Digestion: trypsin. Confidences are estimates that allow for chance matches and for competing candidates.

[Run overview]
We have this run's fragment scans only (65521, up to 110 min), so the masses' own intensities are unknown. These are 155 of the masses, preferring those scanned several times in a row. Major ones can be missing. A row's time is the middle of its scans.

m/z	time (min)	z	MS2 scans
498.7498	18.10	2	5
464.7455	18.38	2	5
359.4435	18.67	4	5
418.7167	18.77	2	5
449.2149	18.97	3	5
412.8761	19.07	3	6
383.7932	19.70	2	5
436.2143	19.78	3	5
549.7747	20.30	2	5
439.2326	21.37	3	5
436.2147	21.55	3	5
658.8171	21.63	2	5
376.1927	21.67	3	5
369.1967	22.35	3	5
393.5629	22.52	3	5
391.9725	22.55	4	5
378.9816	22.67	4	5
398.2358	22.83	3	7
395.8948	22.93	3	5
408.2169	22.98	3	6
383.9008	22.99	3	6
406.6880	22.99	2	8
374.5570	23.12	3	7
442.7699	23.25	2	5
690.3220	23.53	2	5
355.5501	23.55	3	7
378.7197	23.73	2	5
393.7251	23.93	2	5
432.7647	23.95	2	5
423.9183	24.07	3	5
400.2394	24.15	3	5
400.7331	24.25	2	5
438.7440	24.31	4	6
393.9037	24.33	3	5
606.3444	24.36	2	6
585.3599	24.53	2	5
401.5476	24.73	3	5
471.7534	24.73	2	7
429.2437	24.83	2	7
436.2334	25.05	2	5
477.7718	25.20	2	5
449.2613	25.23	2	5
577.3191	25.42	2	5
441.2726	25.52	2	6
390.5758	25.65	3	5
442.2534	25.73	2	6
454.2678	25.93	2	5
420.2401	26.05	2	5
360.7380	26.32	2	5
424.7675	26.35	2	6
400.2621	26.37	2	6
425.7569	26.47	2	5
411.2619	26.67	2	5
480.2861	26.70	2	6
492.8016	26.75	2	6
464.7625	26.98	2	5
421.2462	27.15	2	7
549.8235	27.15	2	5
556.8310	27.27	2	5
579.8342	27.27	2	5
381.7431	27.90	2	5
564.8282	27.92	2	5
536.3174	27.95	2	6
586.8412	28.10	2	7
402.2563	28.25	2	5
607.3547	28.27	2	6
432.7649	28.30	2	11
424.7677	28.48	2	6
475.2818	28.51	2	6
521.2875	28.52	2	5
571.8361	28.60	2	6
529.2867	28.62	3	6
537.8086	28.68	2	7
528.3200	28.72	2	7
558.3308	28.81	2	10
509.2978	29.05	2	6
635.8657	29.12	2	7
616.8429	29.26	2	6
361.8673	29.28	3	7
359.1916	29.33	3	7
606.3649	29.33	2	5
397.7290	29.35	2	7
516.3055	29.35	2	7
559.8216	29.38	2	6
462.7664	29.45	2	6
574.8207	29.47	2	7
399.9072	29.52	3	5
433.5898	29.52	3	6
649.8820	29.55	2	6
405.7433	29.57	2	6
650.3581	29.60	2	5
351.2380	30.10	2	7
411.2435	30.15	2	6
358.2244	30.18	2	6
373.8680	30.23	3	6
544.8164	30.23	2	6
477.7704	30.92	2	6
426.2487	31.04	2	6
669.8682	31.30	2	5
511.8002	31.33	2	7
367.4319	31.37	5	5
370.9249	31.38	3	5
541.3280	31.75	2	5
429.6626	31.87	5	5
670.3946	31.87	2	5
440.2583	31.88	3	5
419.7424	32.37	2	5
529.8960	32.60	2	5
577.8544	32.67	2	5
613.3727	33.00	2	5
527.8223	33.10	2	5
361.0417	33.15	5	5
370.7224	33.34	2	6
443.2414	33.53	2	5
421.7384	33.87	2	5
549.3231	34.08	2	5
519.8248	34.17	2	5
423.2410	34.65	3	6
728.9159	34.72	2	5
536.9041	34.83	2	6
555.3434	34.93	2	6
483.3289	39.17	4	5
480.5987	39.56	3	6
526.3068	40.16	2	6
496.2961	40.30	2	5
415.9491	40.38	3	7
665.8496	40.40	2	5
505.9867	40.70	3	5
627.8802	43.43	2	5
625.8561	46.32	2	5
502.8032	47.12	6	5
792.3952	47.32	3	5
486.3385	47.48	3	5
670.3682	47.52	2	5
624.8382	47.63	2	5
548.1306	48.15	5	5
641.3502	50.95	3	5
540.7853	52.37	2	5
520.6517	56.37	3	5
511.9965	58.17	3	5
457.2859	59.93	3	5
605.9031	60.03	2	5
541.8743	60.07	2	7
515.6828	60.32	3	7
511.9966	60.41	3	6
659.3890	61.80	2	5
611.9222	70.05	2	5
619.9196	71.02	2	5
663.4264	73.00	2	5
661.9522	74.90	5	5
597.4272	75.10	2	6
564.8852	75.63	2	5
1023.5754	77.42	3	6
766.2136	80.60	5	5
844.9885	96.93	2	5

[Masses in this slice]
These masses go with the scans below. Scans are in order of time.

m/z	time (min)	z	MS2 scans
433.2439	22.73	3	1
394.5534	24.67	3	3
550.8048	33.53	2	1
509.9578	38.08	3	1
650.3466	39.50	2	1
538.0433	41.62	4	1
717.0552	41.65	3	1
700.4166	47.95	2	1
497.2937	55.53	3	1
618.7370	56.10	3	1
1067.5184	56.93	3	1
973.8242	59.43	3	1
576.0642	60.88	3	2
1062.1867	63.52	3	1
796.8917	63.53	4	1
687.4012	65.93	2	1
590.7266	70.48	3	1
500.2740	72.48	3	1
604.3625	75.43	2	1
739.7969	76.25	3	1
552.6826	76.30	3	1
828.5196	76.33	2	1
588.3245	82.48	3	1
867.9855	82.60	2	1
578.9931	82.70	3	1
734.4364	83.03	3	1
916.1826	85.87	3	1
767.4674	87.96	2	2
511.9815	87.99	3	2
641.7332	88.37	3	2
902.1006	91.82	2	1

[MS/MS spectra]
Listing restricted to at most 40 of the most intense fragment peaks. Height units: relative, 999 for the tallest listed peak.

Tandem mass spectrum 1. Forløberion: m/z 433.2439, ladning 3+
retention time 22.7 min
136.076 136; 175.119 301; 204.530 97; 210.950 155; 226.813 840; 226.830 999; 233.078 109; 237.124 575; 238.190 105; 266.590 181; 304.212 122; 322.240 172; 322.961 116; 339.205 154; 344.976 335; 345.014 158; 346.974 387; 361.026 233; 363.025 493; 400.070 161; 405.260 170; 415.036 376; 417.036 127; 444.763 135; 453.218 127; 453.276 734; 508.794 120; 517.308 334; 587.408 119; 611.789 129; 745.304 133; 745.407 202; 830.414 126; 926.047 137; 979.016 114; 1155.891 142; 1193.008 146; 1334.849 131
Call: none found

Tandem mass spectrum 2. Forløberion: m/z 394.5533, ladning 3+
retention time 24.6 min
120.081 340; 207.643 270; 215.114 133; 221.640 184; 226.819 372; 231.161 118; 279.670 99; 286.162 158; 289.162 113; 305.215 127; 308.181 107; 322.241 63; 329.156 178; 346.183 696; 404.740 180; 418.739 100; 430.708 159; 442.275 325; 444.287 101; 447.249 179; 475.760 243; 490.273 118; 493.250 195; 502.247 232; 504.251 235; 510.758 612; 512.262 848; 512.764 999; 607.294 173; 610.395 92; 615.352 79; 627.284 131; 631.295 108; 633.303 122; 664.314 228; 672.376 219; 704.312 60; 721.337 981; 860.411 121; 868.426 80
Call: [TMTpro]-RGGGGFGGGR (high)
Peak identities: 289.162 [y3] | 346.183 [y4] | 493.250 [y5] | 607.294 [y7] | 664.314 [y8] | 721.337 [y9] | 231.161 [b1++] | 418.739 [b6++] | 447.249 [b7++] | 475.760 [b8++] | 215.114 [y2-NH3] | 329.156 [y4-NH3] | 704.312 [y9-NH3] | 279.670 [b3-NH3++] | 615.352 [b4-NH3] | 308.181 [b4-NH3++] | 672.376 [b5-NH3] | 120.081 [imm F] | 305.215 [tag ion]

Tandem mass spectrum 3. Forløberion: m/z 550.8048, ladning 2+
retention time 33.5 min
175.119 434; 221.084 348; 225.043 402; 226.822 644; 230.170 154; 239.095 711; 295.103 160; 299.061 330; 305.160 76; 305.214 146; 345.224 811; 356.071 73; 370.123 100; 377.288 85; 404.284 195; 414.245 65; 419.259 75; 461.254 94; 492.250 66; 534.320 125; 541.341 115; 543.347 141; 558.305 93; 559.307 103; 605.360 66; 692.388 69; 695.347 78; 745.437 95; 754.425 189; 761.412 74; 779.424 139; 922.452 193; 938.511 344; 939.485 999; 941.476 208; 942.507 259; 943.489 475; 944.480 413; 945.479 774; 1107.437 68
Call: [TMTpro]-TQASSFR (fairly high)
Peak identities: 175.119 [y1] | 695.347 [y6] | 534.320 [b2] | 605.360 [b3] | 692.388 [b4] | 779.424 [b5] | 305.160 [y2-NH3] | 761.412 [b5-H2O] | 305.214 [tag ion]

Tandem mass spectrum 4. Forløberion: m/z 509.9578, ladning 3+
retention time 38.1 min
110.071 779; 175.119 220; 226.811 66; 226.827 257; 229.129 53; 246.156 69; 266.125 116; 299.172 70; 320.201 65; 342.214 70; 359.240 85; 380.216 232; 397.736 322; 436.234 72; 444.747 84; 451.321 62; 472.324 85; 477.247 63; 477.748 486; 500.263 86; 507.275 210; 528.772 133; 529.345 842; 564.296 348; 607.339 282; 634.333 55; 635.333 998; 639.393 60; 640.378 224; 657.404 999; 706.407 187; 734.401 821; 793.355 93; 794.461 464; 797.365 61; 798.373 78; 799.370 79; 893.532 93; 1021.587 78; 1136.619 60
Call: [TMTpro]-SDGAVHQGIIAR (high)
Peak identities: 175.119 [y1] | 246.156 [y2] | 359.240 [y3] | 472.324 [y4] | 529.345 [y5] | 657.404 [y6] | 794.461 [y7] | 397.736 [y7++] | 893.532 [y8] | 1021.587 [y10] | 1136.619 [y11] | 507.275 [b2] | 564.296 [b3] | 635.333 [b4] | 734.401 [b5] | 436.234 [b6++] | 500.263 [b7++] | 528.772 [b8++] | 229.129 [y2-NH3] | 342.214 [y3-NH3] | 640.378 [y6-NH3] | 607.339 [a4] | 706.407 [a5] | 266.125 [int. HQ] | 299.172 [int. QGI] | 110.071 [imm H]

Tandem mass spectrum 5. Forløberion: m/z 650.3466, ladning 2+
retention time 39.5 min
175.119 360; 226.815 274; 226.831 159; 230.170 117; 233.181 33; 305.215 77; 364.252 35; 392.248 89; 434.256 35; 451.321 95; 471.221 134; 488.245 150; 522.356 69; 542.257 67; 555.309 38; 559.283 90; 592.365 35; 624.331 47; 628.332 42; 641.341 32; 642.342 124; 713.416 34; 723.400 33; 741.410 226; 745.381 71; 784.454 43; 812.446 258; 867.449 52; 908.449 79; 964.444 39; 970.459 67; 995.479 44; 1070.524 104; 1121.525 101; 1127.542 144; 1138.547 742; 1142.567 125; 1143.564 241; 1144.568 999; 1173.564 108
Call: [TMTpro]-SYSVAPTDR (high)
Peak identities: 175.119 [y1] | 488.245 [y4] | 559.283 [y5] | 745.381 [y7] | 908.449 [y8] | 392.248 [b1] | 555.309 [b2] | 642.342 [b3] | 741.410 [b4] | 812.446 [b5] | 471.221 [y4-NH3] | 542.257 [y5-NH3] | 624.331 [b3-H2O] | 723.400 [b4-H2O] | 364.252 [a1] | 713.416 [a4] | 784.454 [a5] | 641.341 [prec-H2O++] | 305.215 [tag ion]

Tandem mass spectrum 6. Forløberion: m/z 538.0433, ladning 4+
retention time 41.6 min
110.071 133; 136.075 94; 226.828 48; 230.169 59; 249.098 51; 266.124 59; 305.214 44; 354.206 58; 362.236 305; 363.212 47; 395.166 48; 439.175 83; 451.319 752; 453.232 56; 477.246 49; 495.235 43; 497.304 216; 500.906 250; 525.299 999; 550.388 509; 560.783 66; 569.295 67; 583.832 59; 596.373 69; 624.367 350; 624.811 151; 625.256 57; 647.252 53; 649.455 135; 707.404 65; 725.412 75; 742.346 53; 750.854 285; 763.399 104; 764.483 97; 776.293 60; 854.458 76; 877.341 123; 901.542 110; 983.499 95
Call: [TMTpro]-GYVTEEHQHDVVK[TMTpro] (high)
Peak identities: 451.319 [y1] | 550.388 [y2] | 649.455 [y3] | 764.483 [y4] | 901.542 [y5] | 583.832 [y7++] | 763.399 [y10++] | 362.236 [b1] | 525.299 [b2] | 624.367 [b3] | 725.412 [b4] | 854.458 [b5] | 983.499 [b6] | 560.783 [b7++] | 624.811 [b8++] | 750.854 [b10++] | 500.906 [b10+++] | 707.404 [b4-H2O] | 742.346 [b10-NH3++] | 497.304 [a2] | 596.373 [a3] | 266.124 [int. HQ] | 395.166 [int. EHQ] | 110.071 [imm H] | 136.075 [imm Y] | 305.214 [tag ion]

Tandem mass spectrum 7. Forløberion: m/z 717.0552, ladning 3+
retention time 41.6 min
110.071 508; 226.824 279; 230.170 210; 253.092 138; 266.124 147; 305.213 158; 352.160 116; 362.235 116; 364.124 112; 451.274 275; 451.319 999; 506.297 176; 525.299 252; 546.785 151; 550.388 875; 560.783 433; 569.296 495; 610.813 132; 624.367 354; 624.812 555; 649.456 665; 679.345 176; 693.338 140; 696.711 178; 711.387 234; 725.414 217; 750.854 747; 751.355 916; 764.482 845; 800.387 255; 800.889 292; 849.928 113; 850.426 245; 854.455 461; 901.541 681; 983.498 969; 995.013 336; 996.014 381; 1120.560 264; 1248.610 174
Same neutral mass as scan 6, in a different charge state and at about the same time. The peaks in common include scan 6's b7++, b8++, b10++, y1, y2, y3, y4 and y5.
Call: [TMTpro]-GYVTEEHQHDVVK[TMTpro] (high)
Peak identities: 451.319 [y1] | 550.388 [y2] | 649.456 [y3] | 764.482 [y4] | 901.541 [y5] | 451.274 [y5++] | 362.235 [b1] | 525.299 [b2] | 624.367 [b3] | 725.414 [b4] | 854.455 [b5] | 983.498 [b6] | 1120.560 [b7] | 560.783 [b7++] | 1248.610 [b8] | 624.812 [b8++] | 693.338 [b9++] | 750.854 [b10++] | 800.387 [b11++] | 849.928 [b12++] | 506.297 [y6-H2O++] | 253.092 [int. HD] | 266.124 [int. HQ] | 352.160 [int. HDV] | 110.071 [imm H] | 305.213 [tag ion] | 751.355 [b10++ isotope] | 800.889 [b11++ isotope]

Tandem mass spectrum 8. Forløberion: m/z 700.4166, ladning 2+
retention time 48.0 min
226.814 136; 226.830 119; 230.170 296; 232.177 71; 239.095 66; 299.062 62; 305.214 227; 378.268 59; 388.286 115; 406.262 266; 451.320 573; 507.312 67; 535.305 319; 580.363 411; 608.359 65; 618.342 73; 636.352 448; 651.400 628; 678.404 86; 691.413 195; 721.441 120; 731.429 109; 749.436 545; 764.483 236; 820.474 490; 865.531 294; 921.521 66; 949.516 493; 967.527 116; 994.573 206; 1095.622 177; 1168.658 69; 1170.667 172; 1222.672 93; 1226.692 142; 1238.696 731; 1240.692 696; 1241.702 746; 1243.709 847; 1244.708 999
Call: [TMTpro]-TETLAEK[TMTpro] (high)
Peak identities: 451.320 [y1] | 580.363 [y2] | 651.400 [y3] | 764.483 [y4] | 865.531 [y5] | 994.573 [y6] | 406.262 [b1] | 535.305 [b2] | 636.352 [b3] | 749.436 [b4] | 820.474 [b5] | 949.516 [b6] | 618.342 [b3-H2O] | 731.429 [b4-H2O] | 378.268 [a1] | 507.312 [a2] | 608.359 [a3] | 721.441 [a4] | 921.521 [a6] | 691.413 [prec-H2O++] | 305.214 [tag ion]

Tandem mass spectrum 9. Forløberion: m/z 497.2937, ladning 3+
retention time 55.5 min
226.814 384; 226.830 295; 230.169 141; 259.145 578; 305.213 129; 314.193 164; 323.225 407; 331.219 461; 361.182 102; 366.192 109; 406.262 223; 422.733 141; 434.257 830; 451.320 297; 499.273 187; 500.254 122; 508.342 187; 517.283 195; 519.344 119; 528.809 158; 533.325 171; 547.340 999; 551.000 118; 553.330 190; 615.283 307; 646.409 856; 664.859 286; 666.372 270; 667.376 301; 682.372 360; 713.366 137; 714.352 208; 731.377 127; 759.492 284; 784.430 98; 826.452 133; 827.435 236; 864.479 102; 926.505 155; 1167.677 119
Call: [TMTpro]-EIVLVDADRR (medium); else [TMTpro]-ELVLVDADRR (very low)
Mass alone cannot separate the I and L versions.
Peak identities for the first candidate: 331.219 [y2] | 517.283 [y4] | 259.145 [y4++] | 731.377 [y6] | 366.192 [y6++] | 422.733 [y7++] | 528.809 [y9++] | 434.257 [b1] | 547.340 [b2] | 646.409 [b3] | 759.492 [b4] | 314.193 [y2-NH3] | 499.273 [y4-H2O] | 500.254 [y4-NH3] | 615.283 [y5-NH3] | 713.366 [y6-H2O] | 714.352 [y6-NH3] | 826.452 [y7-H2O] | 827.435 [y7-NH3] | 926.505 [y8-NH3] | 406.262 [a1] | 519.344 [a2] | 305.213 [tag ion]

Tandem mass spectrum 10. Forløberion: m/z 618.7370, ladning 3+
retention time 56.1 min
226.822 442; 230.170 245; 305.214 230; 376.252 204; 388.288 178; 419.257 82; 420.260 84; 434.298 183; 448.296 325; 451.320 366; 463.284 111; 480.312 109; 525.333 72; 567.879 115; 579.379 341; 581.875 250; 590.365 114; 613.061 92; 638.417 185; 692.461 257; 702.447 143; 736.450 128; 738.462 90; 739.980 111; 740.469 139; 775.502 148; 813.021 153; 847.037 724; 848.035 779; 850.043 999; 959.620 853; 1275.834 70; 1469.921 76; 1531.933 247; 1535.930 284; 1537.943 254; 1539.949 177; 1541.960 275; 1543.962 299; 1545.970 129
Call: [TMTpro]-ASK[TMTpro]PGLLQK[TMTpro] (high)
Peak identities: 451.320 [y1] | 579.379 [y2] | 692.461 [y3] | 959.620 [y6] | 480.312 [y6++] | 739.980 [y8++] | 376.252 [b1] | 463.284 [b2] | 448.296 [b3++] | 525.333 [b5++] | 581.875 [b6++] | 1275.834 [b7] | 638.417 [b7++] | 702.447 [b8++] | 613.061 [prec-NH3+++] | 305.214 [tag ion]

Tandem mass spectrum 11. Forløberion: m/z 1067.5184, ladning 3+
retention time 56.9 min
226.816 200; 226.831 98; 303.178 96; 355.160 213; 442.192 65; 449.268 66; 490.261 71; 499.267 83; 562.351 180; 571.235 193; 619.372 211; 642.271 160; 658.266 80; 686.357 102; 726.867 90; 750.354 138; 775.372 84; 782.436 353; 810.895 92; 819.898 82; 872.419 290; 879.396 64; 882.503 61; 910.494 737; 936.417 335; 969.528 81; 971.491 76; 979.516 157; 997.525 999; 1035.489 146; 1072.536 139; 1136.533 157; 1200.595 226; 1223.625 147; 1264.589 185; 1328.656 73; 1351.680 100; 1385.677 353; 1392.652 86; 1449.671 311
Call: [TMTpro]-GSLGYQSPEQTDAIGGAGATVGESM[Oxidation]NVQR (high)
Peak identities: 303.178 [y2] | 750.354 [y6] | 879.396 [y7] | 936.417 [y8] | 1035.489 [y9] | 1136.533 [y10] | 1264.589 [y12] | 1392.652 [y14] | 1449.671 [y15] | 449.268 [b2] | 562.351 [b3] | 619.372 [b4] | 782.436 [b5] | 910.494 [b6] | 997.525 [b7] | 1223.625 [b9] | 1351.680 [b10] | 499.267 [y4-NH3] | 686.357 [y6-CH4SO] | 872.419 [y8-CH4SO] | 971.491 [y9-CH4SO] | 1072.536 [y10-CH4SO] | 1200.595 [y12-CH4SO] | 1328.656 [y14-CH4SO] | 1385.677 [y15-CH4SO] | 979.516 [b7-H2O] | 882.503 [a6] | 969.528 [a7] | 355.160 [int. PEQ] | 442.192 [int. QSPE] | 571.235 [int. PEQTD] | 642.271 [int. PEQTDA]

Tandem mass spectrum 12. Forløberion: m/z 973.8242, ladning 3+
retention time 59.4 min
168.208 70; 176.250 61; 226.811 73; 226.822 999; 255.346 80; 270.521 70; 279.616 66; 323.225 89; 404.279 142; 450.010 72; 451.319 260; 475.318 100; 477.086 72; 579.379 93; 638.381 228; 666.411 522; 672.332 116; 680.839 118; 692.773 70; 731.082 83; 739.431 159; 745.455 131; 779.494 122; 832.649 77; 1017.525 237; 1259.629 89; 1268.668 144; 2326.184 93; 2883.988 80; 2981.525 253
Call: [TMTpro]-VAYTYDNQTYQGESDTISQK[TMTpro] (high)
Peak identities: 451.319 [y1] | 579.379 [y2] | 666.411 [y3] | 779.494 [y4] | 1268.668 [y9] | 404.279 [b1] | 475.318 [b2] | 638.381 [b3] | 739.431 [b4] | 1017.525 [b6] | 1259.629 [b8]

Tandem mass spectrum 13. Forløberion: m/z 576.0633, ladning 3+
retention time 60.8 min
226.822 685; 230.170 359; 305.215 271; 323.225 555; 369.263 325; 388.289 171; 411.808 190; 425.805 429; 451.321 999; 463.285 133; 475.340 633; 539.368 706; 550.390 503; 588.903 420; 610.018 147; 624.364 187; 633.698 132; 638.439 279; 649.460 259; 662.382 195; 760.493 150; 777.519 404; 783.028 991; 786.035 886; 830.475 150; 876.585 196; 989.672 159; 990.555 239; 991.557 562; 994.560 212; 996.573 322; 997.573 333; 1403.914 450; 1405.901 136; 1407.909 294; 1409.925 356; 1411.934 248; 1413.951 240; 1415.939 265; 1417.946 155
Call: [TMTpro]-K[TMTpro]LVQVVK[TMTpro] (high)
Peak identities: 451.321 [y1] | 550.390 [y2] | 649.460 [y3] | 777.519 [y4] | 876.585 [y5] | 989.672 [y6] | 369.263 [b1++] | 425.805 [b2++] | 475.340 [b3++] | 539.368 [b4++] | 588.903 [b5++] | 638.439 [b6++] | 760.493 [y4-NH3] | 305.215 [tag ion]

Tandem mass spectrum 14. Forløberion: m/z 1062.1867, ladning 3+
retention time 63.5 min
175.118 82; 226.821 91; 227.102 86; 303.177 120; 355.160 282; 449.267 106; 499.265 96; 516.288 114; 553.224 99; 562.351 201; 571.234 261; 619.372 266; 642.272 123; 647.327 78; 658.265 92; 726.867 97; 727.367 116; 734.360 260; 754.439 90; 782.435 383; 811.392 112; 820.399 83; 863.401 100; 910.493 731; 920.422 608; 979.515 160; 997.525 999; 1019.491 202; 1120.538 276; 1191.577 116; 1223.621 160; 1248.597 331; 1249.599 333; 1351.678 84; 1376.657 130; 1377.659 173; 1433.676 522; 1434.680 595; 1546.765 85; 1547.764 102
Relative to scan 11, the neutral mass is about 16.00 Da lighter. Shared peaks include that scan's b3, b4, b5, b6, b7, b9, b10 and y2. Shifted by that mass: scan 11's y6 to 734.360, y7 to 863.401, y8 to 920.422, y9 to 1019.491, y10 to 1120.538.
Call: [TMTpro]-GSLGYQSPEQTDAIGGAGATVGESMNVQR (high)
Peak identities: 175.118 [y1] | 303.177 [y2] | 516.288 [y4] | 647.327 [y5] | 734.360 [y6] | 863.401 [y7] | 920.422 [y8] | 1019.491 [y9] | 1120.538 [y10] | 1191.577 [y11] | 1248.597 [y12] | 1376.657 [y14] | 1433.676 [y15] | 1546.765 [y16] | 449.267 [b2] | 562.351 [b3] | 619.372 [b4] | 782.435 [b5] | 910.493 [b6] | 997.525 [b7] | 1223.621 [b9] | 1351.678 [b10] | 499.265 [y4-NH3] | 979.515 [b7-H2O] | 754.439 [a5] | 227.102 [int. PE] | 355.160 [int. PEQ] | 571.234 [int. PEQTD] | 642.272 [int. PEQTDA] | 1249.599 [y12 isotope] | 1377.659 [y14 isotope] | 1434.680 [y15 isotope] | 1547.764 [y16 isotope]

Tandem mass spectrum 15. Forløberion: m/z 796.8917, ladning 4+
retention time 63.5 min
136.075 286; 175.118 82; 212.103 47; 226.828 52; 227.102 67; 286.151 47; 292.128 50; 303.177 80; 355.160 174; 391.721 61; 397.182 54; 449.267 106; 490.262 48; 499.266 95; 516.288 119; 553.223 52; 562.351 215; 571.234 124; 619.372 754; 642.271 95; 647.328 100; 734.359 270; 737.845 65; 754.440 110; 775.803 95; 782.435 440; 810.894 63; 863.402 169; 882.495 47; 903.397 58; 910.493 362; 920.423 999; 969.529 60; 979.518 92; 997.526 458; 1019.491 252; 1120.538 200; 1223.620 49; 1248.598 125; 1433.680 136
Same neutral mass as scan 14, at another charge and at about the same time. Shared peaks include that scan's y5, y6, y7, y8, y9, y10, y12 and y15.
Call: [TMTpro]-GSLGYQSPEQTDAIGGAGATVGESMNVQR (high)
Peak identities: 175.118 [y1] | 303.177 [y2] | 516.288 [y4] | 647.328 [y5] | 734.359 [y6] | 863.402 [y7] | 920.423 [y8] | 1019.491 [y9] | 1120.538 [y10] | 1248.598 [y12] | 1433.680 [y15] | 449.267 [b2] | 562.351 [b3] | 619.372 [b4] | 782.435 [b5] | 910.493 [b6] | 997.526 [b7] | 1223.620 [b9] | 286.151 [y2-NH3] | 499.266 [y4-NH3] | 903.397 [y8-NH3] | 979.518 [b7-H2O] | 754.440 [a5] | 882.495 [a6] | 969.529 [a7] | 227.102 [int. PE] | 292.128 [int. YQ] | 355.160 [int. PEQ] | 571.234 [int. PEQTD] | 642.271 [int. PEQTDA] | 136.075 [imm Y]

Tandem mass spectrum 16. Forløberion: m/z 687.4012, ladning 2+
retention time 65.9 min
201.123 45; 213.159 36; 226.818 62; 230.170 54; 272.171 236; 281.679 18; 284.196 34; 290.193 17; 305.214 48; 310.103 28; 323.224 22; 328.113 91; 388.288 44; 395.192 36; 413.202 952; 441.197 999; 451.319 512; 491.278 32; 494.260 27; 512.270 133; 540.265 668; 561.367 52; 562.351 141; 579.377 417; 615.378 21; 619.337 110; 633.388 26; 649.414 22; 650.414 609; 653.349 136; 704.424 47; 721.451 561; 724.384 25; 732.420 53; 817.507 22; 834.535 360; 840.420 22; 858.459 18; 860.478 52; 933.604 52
Call: no reliable match

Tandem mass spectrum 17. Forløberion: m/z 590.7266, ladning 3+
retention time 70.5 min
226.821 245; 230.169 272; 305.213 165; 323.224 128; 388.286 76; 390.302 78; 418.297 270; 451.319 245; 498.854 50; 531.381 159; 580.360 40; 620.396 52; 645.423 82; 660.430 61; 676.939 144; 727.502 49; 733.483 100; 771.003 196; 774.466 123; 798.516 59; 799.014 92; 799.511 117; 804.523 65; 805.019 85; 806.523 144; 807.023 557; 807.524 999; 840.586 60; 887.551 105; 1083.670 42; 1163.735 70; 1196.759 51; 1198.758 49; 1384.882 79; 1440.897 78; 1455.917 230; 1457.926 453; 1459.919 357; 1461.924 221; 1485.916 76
Call: [TMTpro]-ILNELK[TMTpro]K[TMTpro] (fairly high); else [TMTpro]-LLNELK[TMTpro]K[TMTpro] (very low)
Mass alone cannot separate the I and L versions.
Peak identities for the first candidate: 451.319 [y1] | 498.854 [y3++] | 620.396 [y5++] | 676.939 [y6++] | 418.297 [b1] | 531.381 [b2] | 645.423 [b3] | 774.466 [b4] | 887.551 [b5] | 660.430 [b6++] | 390.302 [a1] | 305.213 [tag ion]

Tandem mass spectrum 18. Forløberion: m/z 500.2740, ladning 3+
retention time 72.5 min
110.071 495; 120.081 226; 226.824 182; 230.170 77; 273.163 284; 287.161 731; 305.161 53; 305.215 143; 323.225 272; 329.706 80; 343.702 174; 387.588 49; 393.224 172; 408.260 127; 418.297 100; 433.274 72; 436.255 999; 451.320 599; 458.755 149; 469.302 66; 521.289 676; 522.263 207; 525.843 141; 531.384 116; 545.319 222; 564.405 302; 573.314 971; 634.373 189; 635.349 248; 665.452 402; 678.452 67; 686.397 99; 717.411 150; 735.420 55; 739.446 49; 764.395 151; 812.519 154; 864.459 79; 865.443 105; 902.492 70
Call: [TMTpro]-TDITELEAFR (high)
Peak identities: 393.224 [y3] | 522.263 [y4] | 635.349 [y5] | 764.395 [y6] | 865.443 [y7] | 521.289 [b2] | 634.373 [b3] | 735.420 [b4] | 864.459 [b5] | 305.161 [y2-NH3] | 717.411 [b4-H2O] | 120.081 [imm F] | 305.215 [tag ion]

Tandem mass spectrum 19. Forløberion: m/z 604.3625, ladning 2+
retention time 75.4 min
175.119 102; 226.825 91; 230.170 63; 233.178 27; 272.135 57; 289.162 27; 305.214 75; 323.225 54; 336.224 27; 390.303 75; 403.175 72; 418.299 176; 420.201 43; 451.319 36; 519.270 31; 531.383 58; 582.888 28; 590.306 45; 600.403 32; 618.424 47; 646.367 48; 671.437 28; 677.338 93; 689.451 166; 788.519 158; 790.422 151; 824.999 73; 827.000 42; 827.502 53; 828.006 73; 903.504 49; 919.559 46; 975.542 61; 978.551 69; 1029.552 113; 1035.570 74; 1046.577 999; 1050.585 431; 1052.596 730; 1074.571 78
Call: [TMTpro]-LISAVMGGR (high)
Peak identities: 175.119 [y1] | 289.162 [y3] | 420.201 [y4] | 519.270 [y5] | 590.306 [y6] | 677.338 [y7] | 790.422 [y8] | 418.299 [b1] | 531.383 [b2] | 689.451 [b4] | 788.519 [b5] | 919.559 [b6] | 272.135 [y3-NH3] | 403.175 [y4-NH3] | 600.403 [b3-H2O] | 671.437 [b4-H2O] | 390.303 [a1] | 305.214 [tag ion]

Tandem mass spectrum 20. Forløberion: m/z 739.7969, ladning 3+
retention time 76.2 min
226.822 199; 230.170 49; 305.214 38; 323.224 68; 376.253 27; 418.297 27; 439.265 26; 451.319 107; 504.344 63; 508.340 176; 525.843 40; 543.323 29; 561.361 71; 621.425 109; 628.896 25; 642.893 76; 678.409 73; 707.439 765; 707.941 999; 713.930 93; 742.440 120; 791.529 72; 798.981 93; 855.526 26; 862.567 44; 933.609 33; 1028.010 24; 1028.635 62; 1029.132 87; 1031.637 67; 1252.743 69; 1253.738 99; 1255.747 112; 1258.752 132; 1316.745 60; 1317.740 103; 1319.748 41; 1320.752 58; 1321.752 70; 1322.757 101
Call: [TMTpro]-AIK[TMTpro]EAYAAGLLGK[TMTpro] (high)
Peak identities: 451.319 [y1] | 508.340 [y2] | 621.425 [y3] | 791.529 [y5] | 862.567 [y6] | 933.609 [y7] | 376.253 [b1] | 525.843 [b4++] | 561.361 [b5++] | 642.893 [b6++] | 678.409 [b7++] | 713.930 [b8++] | 742.440 [b9++] | 798.981 [b10++] | 855.526 [b11++] | 305.214 [tag ion]

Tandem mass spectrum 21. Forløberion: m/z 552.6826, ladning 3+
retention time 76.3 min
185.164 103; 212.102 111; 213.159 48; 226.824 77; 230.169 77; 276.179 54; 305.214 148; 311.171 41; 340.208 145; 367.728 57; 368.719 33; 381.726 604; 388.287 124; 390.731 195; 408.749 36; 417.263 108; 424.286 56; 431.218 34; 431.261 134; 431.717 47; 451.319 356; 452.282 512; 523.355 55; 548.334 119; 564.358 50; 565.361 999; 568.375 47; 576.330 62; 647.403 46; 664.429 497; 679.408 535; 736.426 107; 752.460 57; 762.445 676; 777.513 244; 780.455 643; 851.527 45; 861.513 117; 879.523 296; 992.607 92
Call: [TMTpro]-FVQTVLVNK[TMTpro] (high)
Peak identities: 451.319 [y1] | 565.361 [y2] | 664.429 [y3] | 777.513 [y4] | 452.282 [b1] | 679.408 [b3] | 780.455 [b4] | 879.523 [b5] | 992.607 [b6] | 548.334 [y2-NH3] | 647.403 [y3-NH3] | 762.445 [b4-H2O] | 861.513 [b5-H2O] | 424.286 [a1] | 523.355 [a2] | 752.460 [a4] | 851.527 [a5] | 185.164 [int. VL-CO] | 213.159 [int. VL] | 305.214 [tag ion]

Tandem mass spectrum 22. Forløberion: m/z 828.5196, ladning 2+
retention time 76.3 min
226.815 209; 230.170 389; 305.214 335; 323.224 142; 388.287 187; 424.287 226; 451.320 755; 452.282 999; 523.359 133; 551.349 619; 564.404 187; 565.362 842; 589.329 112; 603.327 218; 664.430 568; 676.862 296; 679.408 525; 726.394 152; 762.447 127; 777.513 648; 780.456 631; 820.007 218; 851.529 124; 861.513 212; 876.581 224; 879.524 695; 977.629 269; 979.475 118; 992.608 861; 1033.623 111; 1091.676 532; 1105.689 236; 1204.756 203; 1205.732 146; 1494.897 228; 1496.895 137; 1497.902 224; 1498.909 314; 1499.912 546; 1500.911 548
Same neutral mass as scan 21, in a different charge state and at about the same time. Shared peaks include that scan's b3, b4, b5, b6, y1, y2, y3 and y4.
Call: [TMTpro]-FVQTVLVNK[TMTpro] (high)
Peak identities: 451.320 [y1] | 565.362 [y2] | 664.430 [y3] | 777.513 [y4] | 876.581 [y5] | 977.629 [y6] | 1105.689 [y7] | 1204.756 [y8] | 452.282 [b1] | 551.349 [b2] | 679.408 [b3] | 780.456 [b4] | 879.524 [b5] | 992.608 [b6] | 1091.676 [b7] | 762.447 [b4-H2O] | 861.513 [b5-H2O] | 424.287 [a1] | 523.359 [a2] | 851.529 [a5] | 820.007 [prec-NH3++] | 305.214 [tag ion]

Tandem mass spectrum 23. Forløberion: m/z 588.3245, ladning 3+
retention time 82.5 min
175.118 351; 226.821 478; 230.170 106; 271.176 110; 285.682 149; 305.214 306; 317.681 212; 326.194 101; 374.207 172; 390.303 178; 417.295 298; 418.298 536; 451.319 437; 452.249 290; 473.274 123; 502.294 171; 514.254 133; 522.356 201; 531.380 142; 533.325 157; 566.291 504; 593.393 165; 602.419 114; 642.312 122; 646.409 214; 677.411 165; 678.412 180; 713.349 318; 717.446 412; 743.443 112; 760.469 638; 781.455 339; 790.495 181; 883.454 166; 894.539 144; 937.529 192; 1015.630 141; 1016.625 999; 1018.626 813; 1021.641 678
Call: [TMTpro]-LS[Formyl]IAYGIAQAMHR (fairly high)
Peak identities: 175.118 [y1] | 514.254 [y4] | 642.312 [y5] | 713.349 [y6] | 883.454 [y8] | 418.298 [b1] | 533.325 [b2] | 646.409 [b3] | 717.446 [b4] | 937.529 [b6] | 390.303 [a1] | 305.214 [tag ion]

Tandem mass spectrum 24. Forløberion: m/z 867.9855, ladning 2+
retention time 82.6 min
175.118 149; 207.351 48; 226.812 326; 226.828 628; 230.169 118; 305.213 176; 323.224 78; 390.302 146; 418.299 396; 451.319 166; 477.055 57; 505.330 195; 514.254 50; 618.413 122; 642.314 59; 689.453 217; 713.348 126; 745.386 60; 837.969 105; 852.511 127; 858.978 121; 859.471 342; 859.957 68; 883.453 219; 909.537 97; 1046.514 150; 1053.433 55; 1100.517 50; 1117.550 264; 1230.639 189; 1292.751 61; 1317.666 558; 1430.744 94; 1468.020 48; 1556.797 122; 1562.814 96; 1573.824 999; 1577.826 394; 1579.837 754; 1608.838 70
Against scan 23, this peptide measures about 28.00 Da lighter. Shared peaks include scan 23's b1, y1, y4, y5, y6 and y8. Shifted by that mass: scan 23's b2 to 505.330, b3 to 618.413, b4 to 689.453, b6 to 909.537.
Call: [TMTpro]-LSIAYGIAQAMHR (high)
Peak identities: 175.118 [y1] | 514.254 [y4] | 642.314 [y5] | 713.348 [y6] | 883.453 [y8] | 1046.514 [y9] | 1117.550 [y10] | 1230.639 [y11] | 1317.666 [y12] | 418.299 [b1] | 505.330 [b2] | 618.413 [b3] | 689.453 [b4] | 852.511 [b5] | 909.537 [b6] | 1292.751 [b10] | 1100.517 [y10-NH3] | 390.302 [a1] | 858.978 [prec-H2O++] | 859.471 [prec-NH3++] | 305.213 [tag ion]

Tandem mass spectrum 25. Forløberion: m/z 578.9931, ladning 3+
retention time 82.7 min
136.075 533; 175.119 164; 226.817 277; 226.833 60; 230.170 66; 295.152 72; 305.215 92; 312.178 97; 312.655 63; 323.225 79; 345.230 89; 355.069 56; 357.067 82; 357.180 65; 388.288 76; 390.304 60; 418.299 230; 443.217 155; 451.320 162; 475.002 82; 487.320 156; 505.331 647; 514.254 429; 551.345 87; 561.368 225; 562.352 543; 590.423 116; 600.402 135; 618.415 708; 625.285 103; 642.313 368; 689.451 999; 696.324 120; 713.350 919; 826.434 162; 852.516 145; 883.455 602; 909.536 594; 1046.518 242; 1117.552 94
The same neutral mass as scan 24, in a different charge state and at about the same time. Recurring here: that scan's b6, y1, y4, y5, y6, y8, y9 and y10.
Call: [TMTpro]-LSIAYGIAQAMHR (high)
Peak identities: 175.119 [y1] | 312.178 [y2] | 443.217 [y3] | 514.254 [y4] | 642.313 [y5] | 713.350 [y6] | 357.180 [y6++] | 826.434 [y7] | 883.455 [y8] | 1046.518 [y9] | 1117.552 [y10] | 418.299 [b1] | 505.331 [b2] | 618.415 [b3] | 689.451 [b4] | 852.516 [b5] | 909.536 [b6] | 295.152 [y2-NH3] | 625.285 [y5-NH3] | 696.324 [y6-NH3] | 487.320 [b2-H2O] | 600.402 [b3-H2O] | 390.304 [a1] | 590.423 [a3] | 136.075 [imm Y] | 305.215 [tag ion]

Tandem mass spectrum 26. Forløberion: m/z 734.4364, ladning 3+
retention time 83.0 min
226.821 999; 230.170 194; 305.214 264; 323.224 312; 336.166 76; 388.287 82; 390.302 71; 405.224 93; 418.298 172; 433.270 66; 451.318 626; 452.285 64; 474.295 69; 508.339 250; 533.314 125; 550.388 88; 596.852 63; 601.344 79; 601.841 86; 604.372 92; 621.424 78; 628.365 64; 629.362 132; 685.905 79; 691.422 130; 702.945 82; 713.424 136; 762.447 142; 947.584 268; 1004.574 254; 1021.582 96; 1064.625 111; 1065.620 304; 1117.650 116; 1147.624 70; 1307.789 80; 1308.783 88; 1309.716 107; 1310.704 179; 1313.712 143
Call: [TMTpro]-WLTGIEIHPGATLGK[TMTpro] (high)
Peak identities: 451.318 [y1] | 508.339 [y2] | 621.424 [y3] | 947.584 [y7] | 474.295 [y7++] | 533.314 [y13+++] | 604.372 [b2] | 762.447 [b4] | 1004.574 [b6] | 1117.650 [b7] | 405.224 [int. IHPG] | 305.214 [tag ion]

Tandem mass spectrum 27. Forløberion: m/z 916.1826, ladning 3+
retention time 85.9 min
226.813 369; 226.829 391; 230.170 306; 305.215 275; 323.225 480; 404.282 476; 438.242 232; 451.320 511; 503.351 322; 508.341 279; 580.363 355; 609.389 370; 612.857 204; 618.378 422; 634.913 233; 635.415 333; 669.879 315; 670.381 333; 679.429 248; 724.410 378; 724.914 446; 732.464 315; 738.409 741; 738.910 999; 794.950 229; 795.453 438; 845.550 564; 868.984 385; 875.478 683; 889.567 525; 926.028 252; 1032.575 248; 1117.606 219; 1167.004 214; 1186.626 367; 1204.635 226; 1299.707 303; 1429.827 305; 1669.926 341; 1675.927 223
Call: [TMTpro]-VVDQELESIPTEVNPLVEK[TMTpro] (high)
Peak identities: 451.320 [y1] | 580.363 [y2] | 679.429 [y3] | 889.567 [y5] | 1429.827 [y10] | 404.282 [b1] | 503.351 [b2] | 618.378 [b3] | 875.478 [b5] | 1117.606 [b7] | 1204.635 [b8] | 1186.626 [b8-H2O] | 1299.707 [b9-H2O] | 305.215 [tag ion]

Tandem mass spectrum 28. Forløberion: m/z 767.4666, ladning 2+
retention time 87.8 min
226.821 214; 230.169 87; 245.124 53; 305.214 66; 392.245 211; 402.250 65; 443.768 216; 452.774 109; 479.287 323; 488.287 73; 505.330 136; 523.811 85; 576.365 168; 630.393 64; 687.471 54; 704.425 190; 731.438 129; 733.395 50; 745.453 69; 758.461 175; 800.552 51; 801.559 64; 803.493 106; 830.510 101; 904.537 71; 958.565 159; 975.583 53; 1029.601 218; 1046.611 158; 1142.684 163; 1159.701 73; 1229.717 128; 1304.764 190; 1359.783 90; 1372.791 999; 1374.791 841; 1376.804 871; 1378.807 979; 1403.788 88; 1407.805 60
Call: [TMTpro]-SLAQVTAALLSR (high)
Peak identities: 630.393 [y6] | 731.438 [y7] | 830.510 [y8] | 958.565 [y9] | 1029.601 [y10] | 1142.684 [y11] | 392.245 [b1] | 505.330 [b2] | 576.365 [b3] | 704.425 [b4] | 803.493 [b5] | 904.537 [b6] | 975.583 [b7] | 1046.611 [b8] | 1159.701 [b9] | 245.124 [y2-NH3] | 758.461 [prec-H2O++] | 305.214 [tag ion]

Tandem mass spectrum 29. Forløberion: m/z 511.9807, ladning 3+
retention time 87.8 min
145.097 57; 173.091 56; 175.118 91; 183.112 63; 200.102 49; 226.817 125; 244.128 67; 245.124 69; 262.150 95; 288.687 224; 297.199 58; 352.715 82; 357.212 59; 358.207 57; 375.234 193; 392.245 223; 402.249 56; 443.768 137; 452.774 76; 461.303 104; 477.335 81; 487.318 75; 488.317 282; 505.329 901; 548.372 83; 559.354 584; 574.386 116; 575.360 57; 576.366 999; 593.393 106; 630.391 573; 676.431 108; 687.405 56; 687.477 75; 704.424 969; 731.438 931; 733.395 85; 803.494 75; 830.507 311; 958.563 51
The same neutral mass as scan 28, at another charge and at about the same time. The peaks in common include scan 28's b2, b3, b4, b5, y6, y7, y8 and y9.
Call: [TMTpro]-SLAQVTAALLSR (high)
Peak identities: 175.118 [y1] | 262.150 [y2] | 375.234 [y3] | 488.317 [y4] | 559.354 [y5] | 630.391 [y6] | 731.438 [y7] | 830.507 [y8] | 958.563 [y9] | 392.245 [b1] | 505.329 [b2] | 576.366 [b3] | 704.424 [b4] | 803.494 [b5] | 245.124 [y2-NH3] | 358.207 [y3-NH3] | 487.318 [b2-H2O] | 477.335 [a2] | 548.372 [a3] | 676.431 [a4] | 145.097 [int. TA-CO] | 173.091 [int. TA] | 200.102 [int. AQ] | 244.128 [int. TAA] | 357.212 [int. TAAL]

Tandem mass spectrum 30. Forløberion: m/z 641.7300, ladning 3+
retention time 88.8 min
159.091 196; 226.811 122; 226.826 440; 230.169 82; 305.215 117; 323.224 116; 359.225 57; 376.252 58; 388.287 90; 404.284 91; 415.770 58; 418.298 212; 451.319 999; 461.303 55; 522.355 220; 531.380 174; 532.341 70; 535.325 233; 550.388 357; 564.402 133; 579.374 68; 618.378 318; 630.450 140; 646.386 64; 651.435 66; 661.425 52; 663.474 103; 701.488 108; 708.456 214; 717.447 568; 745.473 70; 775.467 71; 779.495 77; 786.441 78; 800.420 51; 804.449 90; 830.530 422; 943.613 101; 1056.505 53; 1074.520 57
Call: [TMTpro]-ALEVLINSAGSIK[TMTpro] (high)
Peak identities: 451.319 [y1] | 564.402 [y2] | 651.435 [y3] | 708.456 [y4] | 779.495 [y5] | 376.252 [b1] | 618.378 [b3] | 717.447 [b4] | 830.530 [b5] | 943.613 [b6] | 305.215 [tag ion]

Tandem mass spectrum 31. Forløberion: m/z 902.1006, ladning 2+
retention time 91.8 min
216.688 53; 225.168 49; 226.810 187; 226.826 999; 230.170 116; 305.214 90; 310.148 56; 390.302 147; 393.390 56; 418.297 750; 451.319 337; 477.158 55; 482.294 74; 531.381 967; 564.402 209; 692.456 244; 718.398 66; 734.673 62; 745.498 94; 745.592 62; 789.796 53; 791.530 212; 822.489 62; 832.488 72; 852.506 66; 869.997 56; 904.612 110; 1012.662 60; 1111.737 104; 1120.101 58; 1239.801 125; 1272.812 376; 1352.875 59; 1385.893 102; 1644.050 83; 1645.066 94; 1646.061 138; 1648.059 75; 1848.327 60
Call: [TMTpro]-LIPASLLVQLK[TMTpro] (fairly high)
Peak identities: 451.319 [y1] | 564.402 [y2] | 692.456 [y3] | 791.530 [y4] | 904.612 [y5] | 1272.812 [y9] | 1385.893 [y10] | 418.297 [b1] | 531.381 [b2] | 1012.662 [b7] | 1111.737 [b8] | 1239.801 [b9] | 1352.875 [b10] | 390.302 [a1] | 482.294 [int. PASLL] | 305.214 [tag ion]

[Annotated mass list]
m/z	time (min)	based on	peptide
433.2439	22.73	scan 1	unassigned
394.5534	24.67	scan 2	[TMTpro]-RGGGGFGGGR
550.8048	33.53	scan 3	[TMTpro]-TQASSFR
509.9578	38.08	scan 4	[TMTpro]-SDGAVHQGIIAR
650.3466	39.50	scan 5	[TMTpro]-SYSVAPTDR
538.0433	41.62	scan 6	[TMTpro]-GYVTEEHQHDVVK[TMTpro]
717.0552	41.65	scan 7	[TMTpro]-GYVTEEHQHDVVK[TMTpro]
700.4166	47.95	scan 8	[TMTpro]-TETLAEK[TMTpro]
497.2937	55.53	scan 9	[TMTpro]-EIVLVDADRR (I or L uncertain)
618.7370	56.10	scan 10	[TMTpro]-ASK[TMTpro]PGLLQK[TMTpro]
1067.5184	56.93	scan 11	[TMTpro]-GSLGYQSPEQTDAIGGAGATVGESM[Oxidation]NVQR
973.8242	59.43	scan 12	[TMTpro]-VAYTYDNQTYQGESDTISQK[TMTpro]
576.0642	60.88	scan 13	[TMTpro]-K[TMTpro]LVQVVK[TMTpro]
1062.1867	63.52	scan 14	[TMTpro]-GSLGYQSPEQTDAIGGAGATVGESMNVQR
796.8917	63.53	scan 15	[TMTpro]-GSLGYQSPEQTDAIGGAGATVGESMNVQR
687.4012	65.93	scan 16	unassigned
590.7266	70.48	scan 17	[TMTpro]-ILNELK[TMTpro]K[TMTpro]
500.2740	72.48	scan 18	[TMTpro]-TDITELEAFR
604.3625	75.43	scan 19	[TMTpro]-LISAVMGGR
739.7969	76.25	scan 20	[TMTpro]-AIK[TMTpro]EAYAAGLLGK[TMTpro]
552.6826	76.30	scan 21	[TMTpro]-FVQTVLVNK[TMTpro]
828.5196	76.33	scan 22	[TMTpro]-FVQTVLVNK[TMTpro]
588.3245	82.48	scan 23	[TMTpro]-LS[Formyl]IAYGIAQAMHR
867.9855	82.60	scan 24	[TMTpro]-LSIAYGIAQAMHR
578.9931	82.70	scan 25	[TMTpro]-LSIAYGIAQAMHR
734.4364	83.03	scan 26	[TMTpro]-WLTGIEIHPGATLGK[TMTpro]
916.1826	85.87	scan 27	[TMTpro]-VVDQELESIPTEVNPLVEK[TMTpro]
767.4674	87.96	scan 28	[TMTpro]-SLAQVTAALLSR
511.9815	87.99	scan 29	[TMTpro]-SLAQVTAALLSR
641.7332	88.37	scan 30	[TMTpro]-ALEVLINSAGSIK[TMTpro]
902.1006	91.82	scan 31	[TMTpro]-LIPASLLVQLK[TMTpro]